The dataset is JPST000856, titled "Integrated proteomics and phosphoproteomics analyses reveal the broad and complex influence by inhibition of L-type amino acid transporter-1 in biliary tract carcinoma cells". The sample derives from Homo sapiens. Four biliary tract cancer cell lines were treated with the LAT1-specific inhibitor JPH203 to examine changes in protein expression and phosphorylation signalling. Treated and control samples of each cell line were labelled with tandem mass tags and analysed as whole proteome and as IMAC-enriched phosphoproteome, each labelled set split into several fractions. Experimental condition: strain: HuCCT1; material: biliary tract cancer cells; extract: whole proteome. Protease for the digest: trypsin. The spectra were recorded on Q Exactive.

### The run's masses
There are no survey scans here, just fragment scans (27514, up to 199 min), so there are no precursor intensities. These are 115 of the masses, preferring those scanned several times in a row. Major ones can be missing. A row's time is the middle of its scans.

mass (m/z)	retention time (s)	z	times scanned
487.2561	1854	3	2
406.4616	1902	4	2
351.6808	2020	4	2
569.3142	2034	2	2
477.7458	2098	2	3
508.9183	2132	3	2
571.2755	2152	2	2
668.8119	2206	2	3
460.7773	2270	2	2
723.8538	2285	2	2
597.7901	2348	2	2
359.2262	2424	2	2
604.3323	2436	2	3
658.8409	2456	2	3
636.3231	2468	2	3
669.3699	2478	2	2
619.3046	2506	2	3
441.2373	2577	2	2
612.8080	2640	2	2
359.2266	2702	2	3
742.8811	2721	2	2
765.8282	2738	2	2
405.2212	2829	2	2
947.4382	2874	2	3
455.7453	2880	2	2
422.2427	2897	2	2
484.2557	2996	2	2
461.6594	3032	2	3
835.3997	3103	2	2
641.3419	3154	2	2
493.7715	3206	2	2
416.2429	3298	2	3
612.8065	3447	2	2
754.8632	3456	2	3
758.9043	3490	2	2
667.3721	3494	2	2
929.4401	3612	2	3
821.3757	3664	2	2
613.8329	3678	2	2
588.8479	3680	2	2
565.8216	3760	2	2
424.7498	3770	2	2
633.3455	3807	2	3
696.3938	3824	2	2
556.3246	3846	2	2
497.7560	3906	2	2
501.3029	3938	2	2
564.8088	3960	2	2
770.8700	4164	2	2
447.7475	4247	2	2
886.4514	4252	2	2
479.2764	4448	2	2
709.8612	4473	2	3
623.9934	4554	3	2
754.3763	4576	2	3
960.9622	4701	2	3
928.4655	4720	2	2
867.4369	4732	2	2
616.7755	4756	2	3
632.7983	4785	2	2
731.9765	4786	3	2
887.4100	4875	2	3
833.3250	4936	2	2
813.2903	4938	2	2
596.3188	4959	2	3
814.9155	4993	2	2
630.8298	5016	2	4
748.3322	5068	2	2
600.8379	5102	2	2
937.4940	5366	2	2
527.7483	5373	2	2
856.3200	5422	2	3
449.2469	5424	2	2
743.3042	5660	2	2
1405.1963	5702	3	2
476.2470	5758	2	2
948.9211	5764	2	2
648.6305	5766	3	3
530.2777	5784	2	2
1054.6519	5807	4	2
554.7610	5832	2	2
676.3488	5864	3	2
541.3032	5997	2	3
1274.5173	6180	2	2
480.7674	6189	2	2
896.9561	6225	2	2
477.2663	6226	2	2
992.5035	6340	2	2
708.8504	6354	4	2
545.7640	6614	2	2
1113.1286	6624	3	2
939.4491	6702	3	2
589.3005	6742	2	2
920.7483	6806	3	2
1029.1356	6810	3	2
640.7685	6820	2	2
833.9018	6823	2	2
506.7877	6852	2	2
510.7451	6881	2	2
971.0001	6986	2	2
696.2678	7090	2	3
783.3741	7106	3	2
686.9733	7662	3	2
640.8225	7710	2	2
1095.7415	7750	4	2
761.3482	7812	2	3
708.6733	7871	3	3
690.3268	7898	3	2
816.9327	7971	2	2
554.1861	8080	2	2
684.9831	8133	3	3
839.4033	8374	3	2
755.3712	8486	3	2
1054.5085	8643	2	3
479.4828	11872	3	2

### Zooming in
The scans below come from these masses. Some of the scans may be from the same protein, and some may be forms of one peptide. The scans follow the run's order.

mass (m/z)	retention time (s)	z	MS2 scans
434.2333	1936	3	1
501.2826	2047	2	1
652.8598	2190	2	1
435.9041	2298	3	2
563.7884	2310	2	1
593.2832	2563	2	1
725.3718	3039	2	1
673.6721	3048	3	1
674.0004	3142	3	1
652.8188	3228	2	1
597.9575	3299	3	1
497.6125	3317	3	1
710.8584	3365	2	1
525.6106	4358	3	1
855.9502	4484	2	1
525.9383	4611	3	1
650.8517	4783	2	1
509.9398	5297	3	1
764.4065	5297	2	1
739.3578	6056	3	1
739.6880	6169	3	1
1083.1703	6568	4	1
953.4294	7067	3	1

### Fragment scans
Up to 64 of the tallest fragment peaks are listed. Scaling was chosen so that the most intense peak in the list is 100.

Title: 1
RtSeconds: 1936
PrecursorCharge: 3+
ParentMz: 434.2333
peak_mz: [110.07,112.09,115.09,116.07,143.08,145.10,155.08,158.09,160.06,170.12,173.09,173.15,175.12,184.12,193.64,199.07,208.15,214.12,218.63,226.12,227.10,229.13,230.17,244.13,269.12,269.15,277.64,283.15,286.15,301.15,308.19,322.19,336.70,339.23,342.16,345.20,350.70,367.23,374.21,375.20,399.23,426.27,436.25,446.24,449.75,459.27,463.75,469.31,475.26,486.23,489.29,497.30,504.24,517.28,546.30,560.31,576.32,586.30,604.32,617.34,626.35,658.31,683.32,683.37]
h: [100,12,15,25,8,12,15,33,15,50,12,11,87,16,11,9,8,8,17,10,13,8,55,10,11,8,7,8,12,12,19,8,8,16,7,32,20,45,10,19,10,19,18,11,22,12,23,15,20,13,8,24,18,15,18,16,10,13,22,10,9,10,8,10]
Likeliest peptide: [+229.1629]-RGAEGPEAER
Assignment confidence: 0.99
Close rivals: none
Marked peaks: 112.09 -> immonium R-NH3, 158.09 -> y1-NH3, 175.12 -> y1, 193.64 -> b1(2+), 230.17 -> cleaved tag, 286.15 -> y2-H2O, 301.15 -> y5(2+), 322.19 -> b4(2+), 350.70 -> b5(2+), 375.20 -> y3, 399.23 -> b6(2+), 426.27 -> b2-NH3, 463.75 -> b7(2+), 486.23 -> y4-H2O, 497.30 -> b3-NH3, 504.24 -> y4, 626.35 -> b4-NH3, 658.31 -> y6, 683.37 -> b5-NH3

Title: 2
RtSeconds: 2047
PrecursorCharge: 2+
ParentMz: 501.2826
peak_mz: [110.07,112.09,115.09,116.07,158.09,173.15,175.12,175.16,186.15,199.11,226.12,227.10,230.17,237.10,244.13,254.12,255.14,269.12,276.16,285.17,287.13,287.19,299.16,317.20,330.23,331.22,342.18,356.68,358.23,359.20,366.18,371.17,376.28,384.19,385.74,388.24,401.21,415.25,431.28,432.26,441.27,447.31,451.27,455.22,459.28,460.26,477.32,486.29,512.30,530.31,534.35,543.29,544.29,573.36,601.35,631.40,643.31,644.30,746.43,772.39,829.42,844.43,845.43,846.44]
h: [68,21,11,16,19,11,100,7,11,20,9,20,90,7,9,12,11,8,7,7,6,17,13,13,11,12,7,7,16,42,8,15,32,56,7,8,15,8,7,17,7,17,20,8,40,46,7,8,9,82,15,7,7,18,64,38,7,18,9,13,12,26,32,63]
Likeliest peptide: [+229.1629]-GATAAPQ[+0.9840]R
Assignment confidence: 0.98
Close rivals: none
Marked peaks: 112.09 -> immonium R-NH3, 158.09 -> y1-NH3, 175.12 -> y1, 226.12 -> int ATA-H2O, 230.17 -> cleaved tag, 244.13 -> int ATA, 287.13 -> y2-NH3, 287.19 -> b1, 330.23 -> a2, 358.23 -> b2, 384.19 -> y3-NH3, 401.21 -> y3, 431.28 -> a3, 441.27 -> b3-H2O, 455.22 -> y4-NH3, 459.28 -> b3, 512.30 -> b4-H2O, 530.31 -> b4, 543.29 -> y5, 573.36 -> a5, 601.35 -> b5

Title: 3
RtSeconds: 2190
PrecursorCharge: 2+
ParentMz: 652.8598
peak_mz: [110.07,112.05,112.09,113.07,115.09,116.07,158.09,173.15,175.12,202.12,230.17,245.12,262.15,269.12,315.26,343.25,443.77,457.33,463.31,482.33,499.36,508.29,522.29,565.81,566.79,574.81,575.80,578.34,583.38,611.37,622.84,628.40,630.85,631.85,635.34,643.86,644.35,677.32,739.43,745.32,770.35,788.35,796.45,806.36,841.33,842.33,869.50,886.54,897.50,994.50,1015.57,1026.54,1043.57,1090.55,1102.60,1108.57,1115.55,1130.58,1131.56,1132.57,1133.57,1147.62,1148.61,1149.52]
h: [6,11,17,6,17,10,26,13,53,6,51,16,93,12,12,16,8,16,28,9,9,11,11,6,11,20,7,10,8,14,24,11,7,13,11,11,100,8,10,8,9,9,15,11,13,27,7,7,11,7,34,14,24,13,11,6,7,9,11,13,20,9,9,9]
Likeliest peptide: [+229.1629]-LREQGTESR
Assignment confidence: 0.98
Close rivals: none
Marked peaks: 112.09 -> immonium R-NH3, 158.09 -> y1-NH3, 175.12 -> y1, 230.17 -> cleaved tag, 245.12 -> y2-NH3, 262.15 -> y2, 315.26 -> a1, 343.25 -> b1, 482.33 -> b2-NH3, 499.36 -> b2, 522.29 -> b7(2+), 565.81 -> b8(2+), 611.37 -> b3-NH3, 628.40 -> b3, 643.86 -> parent-H2O(2+), 644.35 -> parent-NH3(2+), 677.32 -> y6, 739.43 -> b4-NH3, 788.35 -> y7-H2O, 796.45 -> b5-NH3, 806.36 -> y7, 897.50 -> b6-NH3, 1015.57 -> a7, 1026.54 -> b7-NH3, 1043.57 -> b7, 1102.60 -> a8, 1130.58 -> b8

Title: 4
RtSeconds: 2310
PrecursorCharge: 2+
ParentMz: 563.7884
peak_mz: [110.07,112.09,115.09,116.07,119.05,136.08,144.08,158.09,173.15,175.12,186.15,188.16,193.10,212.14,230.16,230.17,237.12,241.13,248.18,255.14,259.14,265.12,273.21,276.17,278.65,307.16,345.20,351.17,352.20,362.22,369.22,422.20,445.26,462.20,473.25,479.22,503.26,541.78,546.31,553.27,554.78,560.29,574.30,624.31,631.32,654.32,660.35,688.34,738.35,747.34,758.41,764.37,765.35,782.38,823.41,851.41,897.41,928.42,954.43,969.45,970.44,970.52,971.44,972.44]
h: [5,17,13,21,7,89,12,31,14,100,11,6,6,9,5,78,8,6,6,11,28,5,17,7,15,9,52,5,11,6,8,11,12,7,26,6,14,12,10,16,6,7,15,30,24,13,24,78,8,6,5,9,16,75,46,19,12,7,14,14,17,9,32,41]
Likeliest peptide: [+229.1629]-DQTGGYTR
Assignment confidence: 0.99
Close rivals: none
Marked peaks: 112.09 -> immonium R-NH3, 136.08 -> immonium Y, 158.09 -> y1-NH3, 175.12 -> y1, 230.17 -> cleaved tag, 237.12 -> int YT-CO, 259.14 -> y2-NH3, 265.12 -> int YT, 276.17 -> y2, 345.20 -> b1, 422.20 -> y3-NH3, 445.26 -> a2, 473.25 -> b2, 479.22 -> y4-NH3, 546.31 -> a3, 553.27 -> y5, 554.78 -> parent-H2O(2+), 574.30 -> b3, 631.32 -> b4, 654.32 -> y6, 660.35 -> a5, 688.34 -> b5, 764.37 -> y7-H2O, 765.35 -> y7-NH3, 782.38 -> y7, 823.41 -> a6, 851.41 -> b6

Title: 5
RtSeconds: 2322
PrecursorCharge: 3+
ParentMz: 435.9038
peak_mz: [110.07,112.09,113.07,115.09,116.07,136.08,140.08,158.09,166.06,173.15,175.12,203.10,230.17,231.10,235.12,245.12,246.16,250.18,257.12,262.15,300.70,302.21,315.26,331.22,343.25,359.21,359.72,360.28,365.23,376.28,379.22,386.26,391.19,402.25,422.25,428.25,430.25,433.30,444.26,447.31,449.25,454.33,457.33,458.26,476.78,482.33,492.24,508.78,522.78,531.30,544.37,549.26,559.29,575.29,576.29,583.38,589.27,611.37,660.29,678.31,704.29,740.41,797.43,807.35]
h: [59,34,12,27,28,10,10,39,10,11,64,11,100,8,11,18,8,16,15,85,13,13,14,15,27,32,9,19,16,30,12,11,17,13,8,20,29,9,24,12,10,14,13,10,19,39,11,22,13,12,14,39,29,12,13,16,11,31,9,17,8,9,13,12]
Against scan 3, the neutral mass is about 0.98 Da heavier. The peaks in common include that scan's b1, y1 and y2. Moved by the same mass, divided by the ion's charge: that scan's b7(2+) to 522.78, y6 to 678.31, y7 to 807.35.
Likeliest peptide: [+229.1629]-LREQ[+0.9840]GTESR
Assignment confidence: 0.99
Close rivals: none
Marked peaks: 112.09 -> immonium R-NH3, 158.09 -> y1-NH3, 175.12 -> y1, 230.17 -> cleaved tag, 245.12 -> y2-NH3, 250.18 -> b2(2+), 262.15 -> y2, 315.26 -> a1, 343.25 -> b1, 379.22 -> b4(2+), 391.19 -> y3, 449.25 -> b6-H2O(2+), 458.26 -> b6(2+), 482.33 -> b2-NH3, 492.24 -> y4, 522.78 -> b7(2+), 549.26 -> y5, 611.37 -> b3-NH3, 660.29 -> y6-H2O, 678.31 -> y6, 740.41 -> b4-NH3, 797.43 -> b5-NH3, 807.35 -> y7

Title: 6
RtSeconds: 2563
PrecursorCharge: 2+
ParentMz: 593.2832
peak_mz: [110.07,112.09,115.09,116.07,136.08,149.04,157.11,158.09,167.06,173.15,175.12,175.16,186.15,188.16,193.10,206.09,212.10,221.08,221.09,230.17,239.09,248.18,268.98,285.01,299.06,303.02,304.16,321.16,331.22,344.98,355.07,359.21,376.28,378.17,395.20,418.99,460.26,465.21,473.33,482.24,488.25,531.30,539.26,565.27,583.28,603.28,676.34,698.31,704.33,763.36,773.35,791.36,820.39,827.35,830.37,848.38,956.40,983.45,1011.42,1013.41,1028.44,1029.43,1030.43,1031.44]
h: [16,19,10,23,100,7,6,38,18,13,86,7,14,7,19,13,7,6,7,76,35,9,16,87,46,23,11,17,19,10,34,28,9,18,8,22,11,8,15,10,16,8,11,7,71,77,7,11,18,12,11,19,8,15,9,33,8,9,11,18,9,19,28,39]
Likeliest peptide: [+229.1629]-EEDTSGYR
Assignment confidence: 0.99
Close rivals: none
Marked peaks: 112.09 -> immonium R-NH3, 136.08 -> immonium Y, 157.11 -> y1-H2O, 158.09 -> y1-NH3, 175.12 -> y1, 193.10 -> int GY-CO, 221.09 -> int GY, 230.17 -> cleaved tag, 321.16 -> y2-NH3, 331.22 -> a1, 359.21 -> b1, 378.17 -> y3-NH3, 395.20 -> y3, 460.26 -> a2, 465.21 -> y4-NH3, 482.24 -> y4, 488.25 -> b2, 565.27 -> y5-H2O, 583.28 -> y5, 603.28 -> b3, 676.34 -> a4, 698.31 -> y6, 704.33 -> b4, 763.36 -> a5, 773.35 -> b5-H2O, 791.36 -> b5, 820.39 -> a6, 827.35 -> y7, 830.37 -> b6-H2O, 848.38 -> b6

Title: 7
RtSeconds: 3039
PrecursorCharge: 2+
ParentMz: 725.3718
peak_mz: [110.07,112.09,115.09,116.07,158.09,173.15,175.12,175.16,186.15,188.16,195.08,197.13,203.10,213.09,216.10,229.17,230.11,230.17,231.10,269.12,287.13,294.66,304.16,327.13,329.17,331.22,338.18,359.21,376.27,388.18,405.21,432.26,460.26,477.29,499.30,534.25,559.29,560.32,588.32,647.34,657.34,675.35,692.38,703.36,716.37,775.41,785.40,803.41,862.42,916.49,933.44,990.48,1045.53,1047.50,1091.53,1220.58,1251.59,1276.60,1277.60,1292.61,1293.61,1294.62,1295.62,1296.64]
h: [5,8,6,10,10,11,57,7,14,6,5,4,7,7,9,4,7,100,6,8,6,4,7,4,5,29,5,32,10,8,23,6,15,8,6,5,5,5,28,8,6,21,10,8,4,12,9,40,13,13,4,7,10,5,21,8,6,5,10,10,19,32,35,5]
Likeliest peptide: [+229.1629]-ETQSQLETER
Assignment confidence: 0.99
Close rivals: none
Marked peaks: 112.09 -> immonium R-NH3, 158.09 -> y1-NH3, 175.12 -> y1, 203.10 -> int ET-CO, 213.09 -> int ET-H2O, 216.10 -> int QS, 230.11 -> int TQ, 230.17 -> cleaved tag, 231.10 -> int ET, 287.13 -> y2-NH3, 304.16 -> y2, 331.22 -> a1, 359.21 -> b1, 388.18 -> y3-NH3, 405.21 -> y3, 432.26 -> a2, 460.26 -> b2, 534.25 -> y4, 560.32 -> a3, 588.32 -> b3, 647.34 -> y5, 657.34 -> b4-H2O, 675.35 -> b4, 716.37 -> parent-H2O(2+), 775.41 -> a5, 785.40 -> b5-H2O, 803.41 -> b5, 862.42 -> y7, 916.49 -> b6, 990.48 -> y8, 1045.53 -> b7, 1091.53 -> y9

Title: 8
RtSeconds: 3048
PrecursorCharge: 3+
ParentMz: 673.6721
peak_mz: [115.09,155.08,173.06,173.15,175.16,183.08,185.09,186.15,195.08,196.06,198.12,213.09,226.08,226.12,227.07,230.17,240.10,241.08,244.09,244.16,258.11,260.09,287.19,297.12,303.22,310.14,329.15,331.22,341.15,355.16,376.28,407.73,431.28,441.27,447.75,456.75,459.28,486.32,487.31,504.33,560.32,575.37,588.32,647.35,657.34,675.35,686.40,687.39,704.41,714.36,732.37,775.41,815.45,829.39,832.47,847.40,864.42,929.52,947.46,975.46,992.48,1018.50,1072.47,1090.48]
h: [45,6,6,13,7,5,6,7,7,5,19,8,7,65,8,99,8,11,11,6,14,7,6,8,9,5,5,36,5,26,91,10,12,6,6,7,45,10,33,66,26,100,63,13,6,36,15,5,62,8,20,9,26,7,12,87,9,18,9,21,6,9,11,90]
Likeliest peptide: [+229.1629]-TQESGDQDPQEAQK[+229.1629]
Assignment confidence: 0.99
Close rivals: none
Marked peaks: 173.06 -> int GD, 185.09 -> int DP-CO, 198.12 -> int PQ-CO, 213.09 -> int DP, 226.12 -> int PQ, 230.17 -> cleaved tag, 240.10 -> int QE-H2O, 244.09 -> int DQ, 244.16 -> y2-NH3(2+), 258.11 -> int QE, 260.09 -> int SGD, 303.22 -> a1, 329.15 -> int QEA, 331.22 -> b1, 341.15 -> int QDP, 355.16 -> int PQE, 376.28 -> y1, 407.73 -> y5-H2O(2+), 431.28 -> a2, 441.27 -> b2-H2O, 456.75 -> y6-NH3(2+), 459.28 -> b2, 486.32 -> y2-H2O, 487.31 -> y2-NH3, 504.33 -> y2, 560.32 -> a3, 575.37 -> y3, 588.32 -> b3, 647.35 -> a4, 657.34 -> b4-H2O, 675.35 -> b4, 686.40 -> y4-H2O, 687.39 -> y4-NH3, 704.41 -> y4, 714.36 -> b5-H2O, 732.37 -> b5, 815.45 -> y5-NH3, 829.39 -> b6-H2O, 832.47 -> y5, 847.40 -> b6, 929.52 -> y6, 947.46 -> a7, 975.46 -> b7, 1072.47 -> b8-H2O, 1090.48 -> b8

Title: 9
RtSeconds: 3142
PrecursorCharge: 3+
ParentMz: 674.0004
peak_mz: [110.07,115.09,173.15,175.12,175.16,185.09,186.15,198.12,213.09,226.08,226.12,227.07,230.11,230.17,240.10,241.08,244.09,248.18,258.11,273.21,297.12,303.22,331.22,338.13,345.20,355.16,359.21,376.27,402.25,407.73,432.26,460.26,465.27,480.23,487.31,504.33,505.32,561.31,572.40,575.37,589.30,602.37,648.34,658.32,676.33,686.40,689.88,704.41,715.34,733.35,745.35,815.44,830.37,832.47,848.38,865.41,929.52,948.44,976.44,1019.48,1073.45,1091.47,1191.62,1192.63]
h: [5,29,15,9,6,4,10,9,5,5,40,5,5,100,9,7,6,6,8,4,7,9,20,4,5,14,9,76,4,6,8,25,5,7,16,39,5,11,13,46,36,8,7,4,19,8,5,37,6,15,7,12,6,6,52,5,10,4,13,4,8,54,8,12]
Relative to scan 8, the neutral mass is about 0.98 Da heavier. The peaks in common include scan 8's b1, y1, y2, y3, y4, y5 and y6. Shifted by that mass: scan 8's b2 to 460.26, b3 to 589.30, b4 to 676.33, b5 to 733.35, b6 to 848.38.
Likeliest peptide: [+229.1629]-TQ[+0.9840]ESGDQDPQEAQK[+229.1629]
Assignment confidence: 0.99
Close rivals: none
Marked peaks: 185.09 -> int DP-CO, 198.12 -> int PQ-CO, 213.09 -> int DP, 226.12 -> int PQ, 230.11 -> int QE-CO, 230.17 -> cleaved tag, 240.10 -> int QE-H2O, 244.09 -> int DQ, 258.11 -> int QE, 303.22 -> a1, 331.22 -> b1, 355.16 -> int PQE, 376.27 -> y1, 407.73 -> y5-H2O(2+), 432.26 -> a2, 460.26 -> b2, 465.27 -> y6(2+), 487.31 -> y2-NH3, 504.33 -> y2, 561.31 -> a3, 575.37 -> y3, 589.30 -> b3, 648.34 -> a4, 658.32 -> b4-H2O, 676.33 -> b4, 686.40 -> y4-H2O, 704.41 -> y4, 715.34 -> b5-H2O, 733.35 -> b5, 815.44 -> y5-NH3, 830.37 -> b6-H2O, 832.47 -> y5, 848.38 -> b6, 929.52 -> y6, 948.44 -> a7, 976.44 -> b7, 1073.45 -> b8-H2O, 1091.47 -> b8

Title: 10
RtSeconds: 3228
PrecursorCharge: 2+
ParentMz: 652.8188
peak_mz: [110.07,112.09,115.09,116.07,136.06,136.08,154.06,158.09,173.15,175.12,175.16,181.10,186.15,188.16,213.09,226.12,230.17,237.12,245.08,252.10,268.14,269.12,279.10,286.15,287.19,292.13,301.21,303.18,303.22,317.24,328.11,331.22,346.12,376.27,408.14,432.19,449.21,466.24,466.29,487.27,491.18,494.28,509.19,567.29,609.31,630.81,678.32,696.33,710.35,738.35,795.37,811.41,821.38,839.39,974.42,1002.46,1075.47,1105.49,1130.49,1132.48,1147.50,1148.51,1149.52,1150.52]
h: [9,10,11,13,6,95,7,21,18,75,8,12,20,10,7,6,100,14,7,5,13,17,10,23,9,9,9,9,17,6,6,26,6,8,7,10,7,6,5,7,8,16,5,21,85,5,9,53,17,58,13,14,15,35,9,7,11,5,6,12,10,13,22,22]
Likeliest peptide: [+229.1629]-TYDETYQR
Assignment confidence: 0.99
Close rivals: none
Marked peaks: 112.09 -> immonium R-NH3, 136.08 -> immonium Y, 158.09 -> y1-NH3, 175.12 -> y1, 230.17 -> cleaved tag, 245.08 -> int DE, 279.10 -> int YD, 286.15 -> y2-NH3, 292.13 -> int YQ, 303.18 -> y2, 303.22 -> a1, 328.11 -> int DET-H2O, 331.22 -> b1, 346.12 -> int DET, 408.14 -> int YDE, 449.21 -> y3-NH3, 466.24 -> y3, 466.29 -> a2, 494.28 -> b2, 509.19 -> int YDET, 567.29 -> y4, 609.31 -> b3, 678.32 -> y5-H2O, 696.33 -> y5, 710.35 -> a4, 738.35 -> b4, 821.38 -> b5-H2O, 839.39 -> b5, 974.42 -> y7, 1002.46 -> b6

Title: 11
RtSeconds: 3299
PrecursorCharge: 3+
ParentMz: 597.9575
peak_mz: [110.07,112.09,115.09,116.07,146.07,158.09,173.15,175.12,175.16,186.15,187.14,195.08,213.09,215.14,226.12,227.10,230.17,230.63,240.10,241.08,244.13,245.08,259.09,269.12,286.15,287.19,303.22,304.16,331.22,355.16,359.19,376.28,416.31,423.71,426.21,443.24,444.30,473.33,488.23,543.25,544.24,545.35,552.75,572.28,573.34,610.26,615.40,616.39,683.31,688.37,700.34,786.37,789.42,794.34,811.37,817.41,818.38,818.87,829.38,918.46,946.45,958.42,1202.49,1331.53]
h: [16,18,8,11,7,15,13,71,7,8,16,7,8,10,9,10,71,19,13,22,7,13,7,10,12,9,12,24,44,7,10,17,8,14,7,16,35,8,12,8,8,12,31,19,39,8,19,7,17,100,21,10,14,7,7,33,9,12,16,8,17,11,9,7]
Likeliest peptide: [+229.1629]-TLEDEEEQERER
Assignment confidence: 0.99
Close rivals: none
Marked peaks: 112.09 -> immonium R-NH3, 158.09 -> y1-NH3, 175.12 -> y1, 230.17 -> cleaved tag, 230.63 -> y3(2+), 241.08 -> int EE-H2O, 245.08 -> int ED, 259.09 -> int EE, 286.15 -> y2-H2O, 303.22 -> a1, 304.16 -> y2, 331.22 -> b1, 359.19 -> y5(2+), 416.31 -> a2, 423.71 -> y6(2+), 443.24 -> y3-NH3, 444.30 -> b2, 488.23 -> y7(2+), 543.25 -> int EQER, 544.24 -> y8-NH3(2+), 545.35 -> a3, 552.75 -> y8(2+), 572.28 -> y4-NH3, 573.34 -> b3, 610.26 -> y9(2+), 688.37 -> b4, 700.34 -> y5-NH3, 789.42 -> a5, 817.41 -> b5, 829.38 -> y6-NH3, 918.46 -> a6, 946.45 -> b6, 958.42 -> y7-NH3, 1202.49 -> y9-NH3, 1331.53 -> y10-NH3

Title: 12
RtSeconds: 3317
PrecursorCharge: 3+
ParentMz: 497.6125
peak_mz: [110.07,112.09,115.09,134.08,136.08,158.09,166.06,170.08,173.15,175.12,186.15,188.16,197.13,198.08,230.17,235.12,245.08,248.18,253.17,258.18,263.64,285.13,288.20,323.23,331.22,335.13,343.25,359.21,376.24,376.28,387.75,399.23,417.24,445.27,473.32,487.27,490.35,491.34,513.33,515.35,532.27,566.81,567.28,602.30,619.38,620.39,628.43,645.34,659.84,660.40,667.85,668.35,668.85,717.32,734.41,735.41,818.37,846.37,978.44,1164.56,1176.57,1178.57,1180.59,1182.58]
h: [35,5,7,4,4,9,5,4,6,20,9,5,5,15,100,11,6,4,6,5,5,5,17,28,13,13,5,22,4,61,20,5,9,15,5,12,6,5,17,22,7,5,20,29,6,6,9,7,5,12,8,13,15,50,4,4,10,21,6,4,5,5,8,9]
Likeliest peptide: [+229.1629]-EQDDELRK[+229.1629]
Assignment confidence: 0.99
Close rivals: none
Marked peaks: 112.09 -> immonium R-NH3, 230.17 -> cleaved tag, 258.18 -> y2-NH3(2+), 323.23 -> y3(2+), 331.22 -> a1, 359.21 -> b1, 376.28 -> y1, 387.75 -> y4(2+), 399.23 -> int ELR, 445.27 -> y5(2+), 487.27 -> b2, 515.35 -> y2-NH3, 566.81 -> y7(2+), 602.30 -> b3, 628.43 -> y3-NH3, 717.32 -> b4, 818.37 -> a5, 846.37 -> b5

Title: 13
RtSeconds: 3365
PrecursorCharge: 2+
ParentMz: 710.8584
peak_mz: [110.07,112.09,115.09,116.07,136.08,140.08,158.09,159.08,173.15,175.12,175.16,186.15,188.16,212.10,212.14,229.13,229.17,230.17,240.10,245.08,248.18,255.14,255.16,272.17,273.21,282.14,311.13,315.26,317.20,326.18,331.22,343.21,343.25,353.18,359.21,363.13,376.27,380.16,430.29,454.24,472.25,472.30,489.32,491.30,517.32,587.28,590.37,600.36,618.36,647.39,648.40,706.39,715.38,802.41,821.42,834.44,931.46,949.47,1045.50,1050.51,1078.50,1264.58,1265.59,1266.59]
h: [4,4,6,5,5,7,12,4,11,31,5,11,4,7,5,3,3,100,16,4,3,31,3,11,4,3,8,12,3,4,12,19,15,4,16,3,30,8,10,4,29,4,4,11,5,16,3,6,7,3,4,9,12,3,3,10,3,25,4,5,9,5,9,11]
Likeliest peptide: [+229.1629]-LSSTTDDEAPR
Assignment confidence: 0.99
Close rivals: none
Marked peaks: 112.09 -> immonium R-NH3, 158.09 -> y1-NH3, 175.12 -> y1, 230.17 -> cleaved tag, 245.08 -> int DE, 255.14 -> y2-NH3, 272.17 -> y2, 315.26 -> a1, 326.18 -> y3-NH3, 343.21 -> y3, 343.25 -> b1, 430.29 -> b2, 454.24 -> y4-H2O, 472.25 -> y4, 489.32 -> a3, 517.32 -> b3, 587.28 -> y5, 590.37 -> a4, 600.36 -> b4-H2O, 618.36 -> b4, 834.44 -> b6, 931.46 -> b7-H2O, 949.47 -> b7

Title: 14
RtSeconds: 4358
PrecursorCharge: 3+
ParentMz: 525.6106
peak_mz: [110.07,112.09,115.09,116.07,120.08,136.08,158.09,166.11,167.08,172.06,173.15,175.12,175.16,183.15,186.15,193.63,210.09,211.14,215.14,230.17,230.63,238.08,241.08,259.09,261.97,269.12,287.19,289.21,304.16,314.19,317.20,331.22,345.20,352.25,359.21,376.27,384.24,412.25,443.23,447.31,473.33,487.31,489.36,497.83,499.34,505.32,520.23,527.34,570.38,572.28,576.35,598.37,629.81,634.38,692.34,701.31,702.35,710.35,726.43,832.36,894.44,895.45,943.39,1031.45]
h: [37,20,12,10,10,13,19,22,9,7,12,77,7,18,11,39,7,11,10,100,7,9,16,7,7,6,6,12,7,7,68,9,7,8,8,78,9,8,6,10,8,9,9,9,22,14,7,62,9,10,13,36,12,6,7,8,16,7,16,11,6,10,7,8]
Likeliest peptide: [+229.1629]-SPLAQMEEERR
Assignment confidence: 0.99
Close rivals: none
Marked peaks: 112.09 -> immonium R-NH3, 158.09 -> y1-NH3, 166.11 -> y2(2+), 175.12 -> y1, 230.17 -> cleaved tag, 230.63 -> y3(2+), 289.21 -> a1, 314.19 -> y2-NH3, 317.20 -> b1, 331.22 -> y2, 443.23 -> y3-NH3, 499.34 -> a3, 527.34 -> b3, 570.38 -> a4, 572.28 -> y4-NH3, 598.37 -> b4, 629.81 -> y10(2+), 692.34 -> b10-NH3(2+), 701.31 -> y5-NH3, 726.43 -> b5, 832.36 -> y6-NH3, 1031.45 -> y8-NH3

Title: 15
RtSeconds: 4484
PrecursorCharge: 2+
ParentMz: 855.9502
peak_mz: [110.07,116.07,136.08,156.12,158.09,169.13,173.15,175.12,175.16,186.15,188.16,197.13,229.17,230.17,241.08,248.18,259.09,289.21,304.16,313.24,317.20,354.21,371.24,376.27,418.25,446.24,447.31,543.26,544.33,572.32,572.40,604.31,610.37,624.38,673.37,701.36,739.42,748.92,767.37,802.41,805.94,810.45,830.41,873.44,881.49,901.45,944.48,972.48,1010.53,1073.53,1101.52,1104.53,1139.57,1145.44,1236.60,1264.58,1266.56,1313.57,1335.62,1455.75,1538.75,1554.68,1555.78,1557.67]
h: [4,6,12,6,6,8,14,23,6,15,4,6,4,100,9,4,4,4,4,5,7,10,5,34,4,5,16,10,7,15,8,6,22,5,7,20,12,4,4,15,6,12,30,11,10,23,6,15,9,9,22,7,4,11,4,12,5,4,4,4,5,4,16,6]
Likeliest peptide: [+229.1629]-NK[+100.0160]EEAAEYAK[+229.1629]
Assignment confidence: 0.90
Close rivals: none
Marked peaks: 136.08 -> immonium Y, 230.17 -> cleaved tag, 241.08 -> int EE-H2O, 259.09 -> int EE, 376.27 -> y1, 447.31 -> y2, 544.33 -> a2, 572.32 -> b2, 610.37 -> y3, 673.37 -> a3, 701.36 -> b3, 739.42 -> y4, 802.41 -> a4, 810.45 -> y5, 830.41 -> b4, 873.44 -> a5, 881.49 -> y6, 901.45 -> b5, 944.48 -> a6, 972.48 -> b6, 1010.53 -> y7, 1073.53 -> a7, 1101.52 -> b7, 1139.57 -> y8, 1264.58 -> b8, 1335.62 -> b9

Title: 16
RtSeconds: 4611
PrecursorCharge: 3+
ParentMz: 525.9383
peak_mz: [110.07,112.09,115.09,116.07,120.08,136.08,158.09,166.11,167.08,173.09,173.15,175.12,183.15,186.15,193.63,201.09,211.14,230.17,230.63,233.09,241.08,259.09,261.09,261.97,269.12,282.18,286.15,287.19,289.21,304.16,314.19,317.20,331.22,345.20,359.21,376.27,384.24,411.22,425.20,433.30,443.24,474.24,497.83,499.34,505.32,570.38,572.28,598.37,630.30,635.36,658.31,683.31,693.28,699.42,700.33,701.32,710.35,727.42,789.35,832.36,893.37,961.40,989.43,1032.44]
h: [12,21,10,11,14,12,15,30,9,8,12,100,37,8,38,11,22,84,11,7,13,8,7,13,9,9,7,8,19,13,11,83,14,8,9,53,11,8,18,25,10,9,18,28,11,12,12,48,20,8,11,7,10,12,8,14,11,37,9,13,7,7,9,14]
Compared with scan 14, the neutral mass is about 0.98 Da heavier. Shared peaks include that scan's b1, b4, y1, y2, y2(2+) and y3(2+). Moved by the same mass, divided by the ion's charge: that scan's b5 to 727.42, y10(2+) to 630.30.
Likeliest peptide: [+229.1629]-SPLAQ[+0.9840]MEEERR
Assignment confidence: 0.99
Close rivals: none
Marked peaks: 112.09 -> immonium R-NH3, 158.09 -> y1-NH3, 166.11 -> y2(2+), 173.09 -> int AQ[+0.9840]-CO, 175.12 -> y1, 183.15 -> int PL-CO, 201.09 -> int AQ[+0.9840], 211.14 -> int PL, 230.17 -> cleaved tag, 230.63 -> y3(2+), 233.09 -> int Q[+0.9840]M-CO, 241.08 -> int EE-H2O, 259.09 -> int EE, 261.09 -> int Q[+0.9840]M, 282.18 -> int PLA, 286.15 -> y4-H2O(2+), 289.21 -> a1, 314.19 -> y2-NH3, 317.20 -> b1, 331.22 -> y2, 411.22 -> int PLAQ[+0.9840], 425.20 -> y6(2+), 443.24 -> y3-NH3, 499.34 -> a3, 570.38 -> a4, 572.28 -> y4-NH3, 598.37 -> b4, 630.30 -> y10(2+), 699.42 -> a5, 700.33 -> y5-H2O, 701.32 -> y5-NH3, 727.42 -> b5, 832.36 -> y6-NH3, 961.40 -> y7-NH3, 1032.44 -> y8-NH3

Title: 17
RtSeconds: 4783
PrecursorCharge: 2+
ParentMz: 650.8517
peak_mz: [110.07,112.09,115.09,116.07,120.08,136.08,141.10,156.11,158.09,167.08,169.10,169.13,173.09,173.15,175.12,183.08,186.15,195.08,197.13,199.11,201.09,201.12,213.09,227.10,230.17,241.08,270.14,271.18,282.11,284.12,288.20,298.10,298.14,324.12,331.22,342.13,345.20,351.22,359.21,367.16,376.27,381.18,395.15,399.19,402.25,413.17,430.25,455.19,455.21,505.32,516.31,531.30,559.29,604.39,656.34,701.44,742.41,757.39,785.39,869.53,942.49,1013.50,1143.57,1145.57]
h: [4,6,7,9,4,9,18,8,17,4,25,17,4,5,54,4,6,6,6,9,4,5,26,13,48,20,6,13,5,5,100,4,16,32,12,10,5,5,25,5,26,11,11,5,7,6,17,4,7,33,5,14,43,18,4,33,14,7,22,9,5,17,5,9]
Likeliest peptide: [+229.1629]-Q[+0.9840]AEPELDLR
Assignment confidence: 0.99
Close rivals: none
Marked peaks: 112.09 -> immonium R-NH3, 158.09 -> y1-NH3, 173.09 -> int AE-CO, 175.12 -> y1, 183.08 -> int AE-H2O, 199.11 -> int EP-CO, 201.09 -> int AE, 227.10 -> int EP, 230.17 -> cleaved tag, 271.18 -> y2-NH3, 288.20 -> y2, 298.14 -> int AEP, 331.22 -> a1, 359.21 -> b1, 402.25 -> a2, 430.25 -> b2, 455.21 -> int PELD, 516.31 -> y4, 531.30 -> a3, 559.29 -> b3, 656.34 -> b4, 742.41 -> y6, 757.39 -> a5, 785.39 -> b5, 942.49 -> y8, 1013.50 -> b7

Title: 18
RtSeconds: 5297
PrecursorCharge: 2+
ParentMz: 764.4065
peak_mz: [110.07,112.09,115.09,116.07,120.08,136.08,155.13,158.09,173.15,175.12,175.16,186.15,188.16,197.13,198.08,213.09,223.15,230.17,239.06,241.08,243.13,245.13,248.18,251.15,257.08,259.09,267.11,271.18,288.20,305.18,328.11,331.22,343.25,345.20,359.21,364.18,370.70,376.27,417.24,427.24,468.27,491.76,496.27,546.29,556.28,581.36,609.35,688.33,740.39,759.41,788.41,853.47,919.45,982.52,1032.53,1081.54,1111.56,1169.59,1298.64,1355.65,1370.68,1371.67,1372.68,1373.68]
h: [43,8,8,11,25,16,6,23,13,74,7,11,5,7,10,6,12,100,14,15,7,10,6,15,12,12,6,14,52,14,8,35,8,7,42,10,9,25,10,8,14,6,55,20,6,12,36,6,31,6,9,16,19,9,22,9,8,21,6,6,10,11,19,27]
Likeliest peptide: [+229.1629]-EHLMLEEELR
Assignment confidence: 0.99
Close rivals: none
Marked peaks: 110.07 -> immonium H, 112.09 -> immonium R-NH3, 158.09 -> y1-NH3, 175.12 -> y1, 223.15 -> int HL-CO, 230.17 -> cleaved tag, 241.08 -> int EE-H2O, 243.13 -> int LE, 245.13 -> int LM, 251.15 -> int HL, 259.09 -> int EE, 271.18 -> y2-NH3, 288.20 -> y2, 331.22 -> a1, 359.21 -> b1, 417.24 -> y3, 427.24 -> b5(2+), 468.27 -> a2, 491.76 -> b6(2+), 496.27 -> b2, 546.29 -> y4, 556.28 -> b7(2+), 581.36 -> a3, 609.35 -> b3, 740.39 -> b4, 788.41 -> y6, 853.47 -> b5, 919.45 -> y7, 982.52 -> b6, 1032.53 -> y8, 1111.56 -> b7, 1169.59 -> y9

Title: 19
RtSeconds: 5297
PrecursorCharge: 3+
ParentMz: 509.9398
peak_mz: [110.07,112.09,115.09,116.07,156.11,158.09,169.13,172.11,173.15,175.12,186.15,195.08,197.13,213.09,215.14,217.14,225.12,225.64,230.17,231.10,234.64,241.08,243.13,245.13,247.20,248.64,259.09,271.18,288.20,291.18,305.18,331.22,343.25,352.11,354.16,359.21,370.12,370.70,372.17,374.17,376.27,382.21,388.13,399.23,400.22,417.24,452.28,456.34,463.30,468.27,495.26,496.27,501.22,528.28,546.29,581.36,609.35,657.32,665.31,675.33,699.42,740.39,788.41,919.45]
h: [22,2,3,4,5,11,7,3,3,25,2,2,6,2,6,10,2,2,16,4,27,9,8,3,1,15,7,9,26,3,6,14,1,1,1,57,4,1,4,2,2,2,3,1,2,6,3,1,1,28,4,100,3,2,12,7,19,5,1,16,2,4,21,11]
Same neutral mass as scan 18, in a different charge state and at about the same time. The peaks in common include that scan's b3, b4, y1, y2, y3, y4, y6 and y7.
Likeliest peptide: [+229.1629]-EHLMLEEELR
Assignment confidence: 0.99
Close rivals: none
Marked peaks: 110.07 -> immonium H, 112.09 -> immonium R-NH3, 158.09 -> y1-NH3, 175.12 -> y1, 215.14 -> int LE-CO, 217.14 -> int LM-CO, 225.12 -> int LE-H2O, 230.17 -> cleaved tag, 231.10 -> int EE-CO, 241.08 -> int EE-H2O, 243.13 -> int LE, 245.13 -> int LM, 248.64 -> b2(2+), 259.09 -> int EE, 271.18 -> y2-NH3, 288.20 -> y2, 305.18 -> b3(2+), 331.22 -> a1, 354.16 -> int LEE-H2O, 359.21 -> b1, 370.12 -> int EEE-H2O, 370.70 -> b4(2+), 372.17 -> int LEE, 374.17 -> int MLE, 388.13 -> int EEE, 399.23 -> y3-H2O, 400.22 -> y3-NH3, 417.24 -> y3, 468.27 -> a2, 496.27 -> b2, 501.22 -> int LEEE, 528.28 -> y4-H2O, 546.29 -> y4, 581.36 -> a3, 609.35 -> b3, 657.32 -> y5-H2O, 675.33 -> y5, 740.39 -> b4, 788.41 -> y6, 919.45 -> y7

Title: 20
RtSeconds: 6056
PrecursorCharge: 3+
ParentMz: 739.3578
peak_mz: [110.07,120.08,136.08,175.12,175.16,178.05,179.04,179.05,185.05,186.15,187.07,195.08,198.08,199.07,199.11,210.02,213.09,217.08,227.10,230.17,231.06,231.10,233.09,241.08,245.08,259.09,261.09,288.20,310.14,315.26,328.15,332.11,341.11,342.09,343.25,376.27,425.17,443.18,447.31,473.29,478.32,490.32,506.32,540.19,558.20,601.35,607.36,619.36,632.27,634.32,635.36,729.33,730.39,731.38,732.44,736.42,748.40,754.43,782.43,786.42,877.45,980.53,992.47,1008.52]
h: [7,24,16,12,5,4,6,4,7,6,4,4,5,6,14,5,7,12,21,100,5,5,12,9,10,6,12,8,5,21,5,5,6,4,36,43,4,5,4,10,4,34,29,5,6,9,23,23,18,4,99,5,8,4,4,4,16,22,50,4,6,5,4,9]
Likeliest peptide: [+229.1629]-IYEFPETDDEEENK[+229.1629]
Assignment confidence: 0.99
Close rivals: none
Marked peaks: 120.08 -> immonium F, 136.08 -> immonium Y, 199.07 -> int TD-H2O, 199.11 -> int PE-CO, 213.09 -> int ET-H2O, 217.08 -> int TD, 227.10 -> int PE, 230.17 -> cleaved tag, 231.06 -> int DD, 231.10 -> int ET, 241.08 -> int EE-H2O, 245.08 -> int DE, 259.09 -> int EE, 310.14 -> int PET-H2O, 315.26 -> a1, 328.15 -> int PET, 332.11 -> int TDD, 343.25 -> b1, 376.27 -> y1, 443.18 -> int PETD, 473.29 -> y2-NH3, 478.32 -> a2, 490.32 -> y2, 506.32 -> b2, 558.20 -> int PETDD, 601.35 -> y3-H2O, 607.36 -> a3, 619.36 -> y3, 635.36 -> b3, 730.39 -> y4-H2O, 731.38 -> y4-NH3, 748.40 -> y4, 754.43 -> a4, 782.43 -> b4, 877.45 -> y5, 980.53 -> a6, 992.47 -> y6, 1008.52 -> b6

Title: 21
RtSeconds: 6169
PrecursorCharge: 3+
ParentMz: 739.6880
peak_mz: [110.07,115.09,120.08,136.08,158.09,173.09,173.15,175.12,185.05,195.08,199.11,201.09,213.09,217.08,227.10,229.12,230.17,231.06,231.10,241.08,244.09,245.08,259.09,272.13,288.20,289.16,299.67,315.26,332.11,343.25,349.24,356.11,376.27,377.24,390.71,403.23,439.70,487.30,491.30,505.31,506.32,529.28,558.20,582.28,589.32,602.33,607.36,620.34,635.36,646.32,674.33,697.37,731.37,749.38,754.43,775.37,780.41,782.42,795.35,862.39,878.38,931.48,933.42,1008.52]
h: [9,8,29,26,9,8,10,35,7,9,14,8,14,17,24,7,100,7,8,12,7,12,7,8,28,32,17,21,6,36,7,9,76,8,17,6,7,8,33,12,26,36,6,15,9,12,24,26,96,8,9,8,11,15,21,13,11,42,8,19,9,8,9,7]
Compared with scan 20, this peptide measures about 0.99 Da heavier. Recurring here: that scan's b1, b2, b3, b4, b6 and y1. Moved by the same mass: scan 20's y2 to 491.30, y3 to 620.34, y4 to 749.38.
Likeliest peptide: [+229.1629]-IYEFPETDDEEEN[+0.9840]K[+229.1629]
Assignment confidence: 0.99
Close rivals: none
Marked peaks: 120.08 -> immonium F, 136.08 -> immonium Y, 199.11 -> int PE-CO, 213.09 -> int ET-H2O, 217.08 -> int TD, 227.10 -> int PE, 230.17 -> cleaved tag, 231.06 -> int DD, 231.10 -> int ET, 241.08 -> int EE-H2O, 245.08 -> int DE, 259.09 -> int EE, 315.26 -> a1, 332.11 -> int TDD, 343.25 -> b1, 376.27 -> y1, 491.30 -> y2, 506.32 -> b2, 558.20 -> int PETDD, 602.33 -> y3-H2O, 607.36 -> a3, 620.34 -> y3, 635.36 -> b3, 749.38 -> y4, 754.43 -> a4, 782.42 -> b4, 1008.52 -> b6

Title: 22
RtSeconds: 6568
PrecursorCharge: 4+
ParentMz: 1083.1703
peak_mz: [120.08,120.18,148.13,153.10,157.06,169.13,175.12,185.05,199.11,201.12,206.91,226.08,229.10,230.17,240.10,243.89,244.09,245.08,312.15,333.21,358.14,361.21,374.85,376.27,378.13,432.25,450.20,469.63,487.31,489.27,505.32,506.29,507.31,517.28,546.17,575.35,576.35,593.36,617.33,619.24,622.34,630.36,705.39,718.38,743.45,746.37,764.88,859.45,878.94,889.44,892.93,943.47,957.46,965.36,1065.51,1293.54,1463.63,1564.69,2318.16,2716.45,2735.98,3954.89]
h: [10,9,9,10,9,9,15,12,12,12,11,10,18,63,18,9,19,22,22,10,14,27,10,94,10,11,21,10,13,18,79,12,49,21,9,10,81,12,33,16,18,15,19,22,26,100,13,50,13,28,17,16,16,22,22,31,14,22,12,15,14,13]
Likeliest peptide: [+229.1629]-MAGQEIPEEGREVEEFS[+79.9663]EDDDEDDS[+79.9663]DDS[+79.9663]EAEK[+229.1629]
Assignment confidence: 0.85
Close rivals: none
Marked peaks: 120.08 -> immonium F, 230.17 -> cleaved tag, 245.08 -> int ED, 333.21 -> a1, 361.21 -> b1, 376.27 -> y1, 432.25 -> b2, 487.31 -> y2-H2O, 489.27 -> b3, 505.32 -> y2, 576.35 -> y3, 617.33 -> b4, 705.39 -> y4, 718.38 -> a5, 746.37 -> b5, 859.45 -> b6, 889.44 -> y6-H3PO4, 892.93 -> b14(2+), 957.46 -> b15(2+), 1065.51 -> b17-H3PO4(2+)

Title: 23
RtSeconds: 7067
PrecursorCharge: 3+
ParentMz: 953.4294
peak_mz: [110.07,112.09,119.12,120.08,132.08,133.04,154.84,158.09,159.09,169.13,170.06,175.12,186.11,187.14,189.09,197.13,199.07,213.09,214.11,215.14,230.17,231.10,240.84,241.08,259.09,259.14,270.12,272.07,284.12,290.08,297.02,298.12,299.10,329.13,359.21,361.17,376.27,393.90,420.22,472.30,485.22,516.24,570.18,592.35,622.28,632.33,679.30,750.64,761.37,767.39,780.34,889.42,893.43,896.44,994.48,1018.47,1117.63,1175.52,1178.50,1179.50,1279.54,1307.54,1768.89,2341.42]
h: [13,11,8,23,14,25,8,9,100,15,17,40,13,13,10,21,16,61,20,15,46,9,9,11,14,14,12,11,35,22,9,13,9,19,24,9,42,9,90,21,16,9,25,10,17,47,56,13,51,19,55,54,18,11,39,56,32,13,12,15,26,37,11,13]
Likeliest peptide: [+229.1629]-ELC[+57.0215]EQEC[+57.0215]EWEEITITGSDGSTR
Assignment confidence: 0.99
Close rivals: none
Marked peaks: 112.09 -> immonium R-NH3, 133.04 -> immonium C(cam), 158.09 -> y1-NH3, 159.09 -> immonium W, 175.12 -> y1, 187.14 -> int IT-CO, 189.09 -> int ST, 197.13 -> int IT-H2O, 215.14 -> int IT, 230.17 -> cleaved tag, 231.10 -> int EE-CO, 241.08 -> int EE-H2O, 259.09 -> int EE, 259.14 -> y2-NH3, 272.07 -> int C[+57.0215]E-H2O, 290.08 -> int C[+57.0215]E, 359.21 -> b1, 420.22 -> y4, 472.30 -> b2, 622.28 -> y6, 632.33 -> b3, 679.30 -> y7, 761.37 -> b4, 780.34 -> y8, 889.42 -> b5, 893.43 -> y9, 994.48 -> y10, 1018.47 -> b6, 1178.50 -> b7, 1179.50 -> b7+i, 1279.54 -> a8, 1307.54 -> b8

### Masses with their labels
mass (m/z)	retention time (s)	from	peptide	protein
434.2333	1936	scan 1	[+229.1629]-RGAEGPEAER	PKP3
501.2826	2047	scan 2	[+229.1629]-GATAAPQ[+0.9840]R	WBP11
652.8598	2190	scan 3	[+229.1629]-LREQGTESR	TMPO
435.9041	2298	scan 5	[+229.1629]-LREQ[+0.9840]GTESR	TMPO
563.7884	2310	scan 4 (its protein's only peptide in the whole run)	[+229.1629]-DQTGGYTR	MRPL17 (rests on one peptide)
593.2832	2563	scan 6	[+229.1629]-EEDTSGYR	DSP
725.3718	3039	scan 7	[+229.1629]-ETQSQLETER	DSP
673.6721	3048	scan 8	[+229.1629]-TQESGDQDPQEAQK[+229.1629]	LAD1
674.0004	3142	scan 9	[+229.1629]-TQ[+0.9840]ESGDQDPQEAQK[+229.1629]	LAD1
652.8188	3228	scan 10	[+229.1629]-TYDETYQR	PPP1R12A
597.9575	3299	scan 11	[+229.1629]-TLEDEEEQERER	LAD1
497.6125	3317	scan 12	[+229.1629]-EQDDELRK[+229.1629]	PKP3
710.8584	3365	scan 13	[+229.1629]-LSSTTDDEAPR	LAD1
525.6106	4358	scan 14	[+229.1629]-SPLAQMEEERR	SEPTIN7
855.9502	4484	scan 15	[+229.1629]-NK[+100.0160]EEAAEYAK[+229.1629]	RPS6
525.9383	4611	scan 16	[+229.1629]-SPLAQ[+0.9840]MEEERR	SEPTIN7
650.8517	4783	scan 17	[+229.1629]-Q[+0.9840]AEPELDLR	CAST
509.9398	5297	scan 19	[+229.1629]-EHLMLEEELR	DSP
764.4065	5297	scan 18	[+229.1629]-EHLMLEEELR	DSP
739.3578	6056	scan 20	[+229.1629]-IYEFPETDDEEENK[+229.1629]	SEPTIN7
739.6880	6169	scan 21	[+229.1629]-IYEFPETDDEEEN[+0.9840]K[+229.1629]	SEPTIN7
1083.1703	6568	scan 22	[+229.1629]-MAGQEIPEEGREVEEFS[+79.9663]EDDDEDDS[+79.9663]DDS[+79.9663]EAEK[+229.1629]	WBP11
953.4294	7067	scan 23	[+229.1629]-ELC[+57.0215]EQEC[+57.0215]EWEEITITGSDGSTR	DSP

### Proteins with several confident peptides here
- Scans 1 and 12: 2 peptides of Plakophilin-3 (PKP3, Q9Y446). These scans cover residues 31-40 and 414-421 of its 797 residues.
- Scans 2 and 22: 2 peptides of WW domain-binding protein 11 (WBP11, Q9Y2W2). These scans cover residues 337-368 and 591-598 of its 641 residues.
- Scans 6, 7, 18, 19 and 23: 4 peptides of Desmoplakin (DSP, P15924). These scans cover residues 1385-1392, 1716-1725, 1923-1932 and 2495-2516 of its 2871 residues.
- Scans 8, 9, 11 and 13: 3 peptides of Ladinin-1 (LAD1, O00515). These scans cover residues 19-30, 37-47 and 482-495 of its 517 residues.
- Scans 14, 16, 20 and 21: 2 peptides of Septin-7 (SEPTIN7, Q16181). These scans cover residues 222-235 and 334-344 of its 437 residues.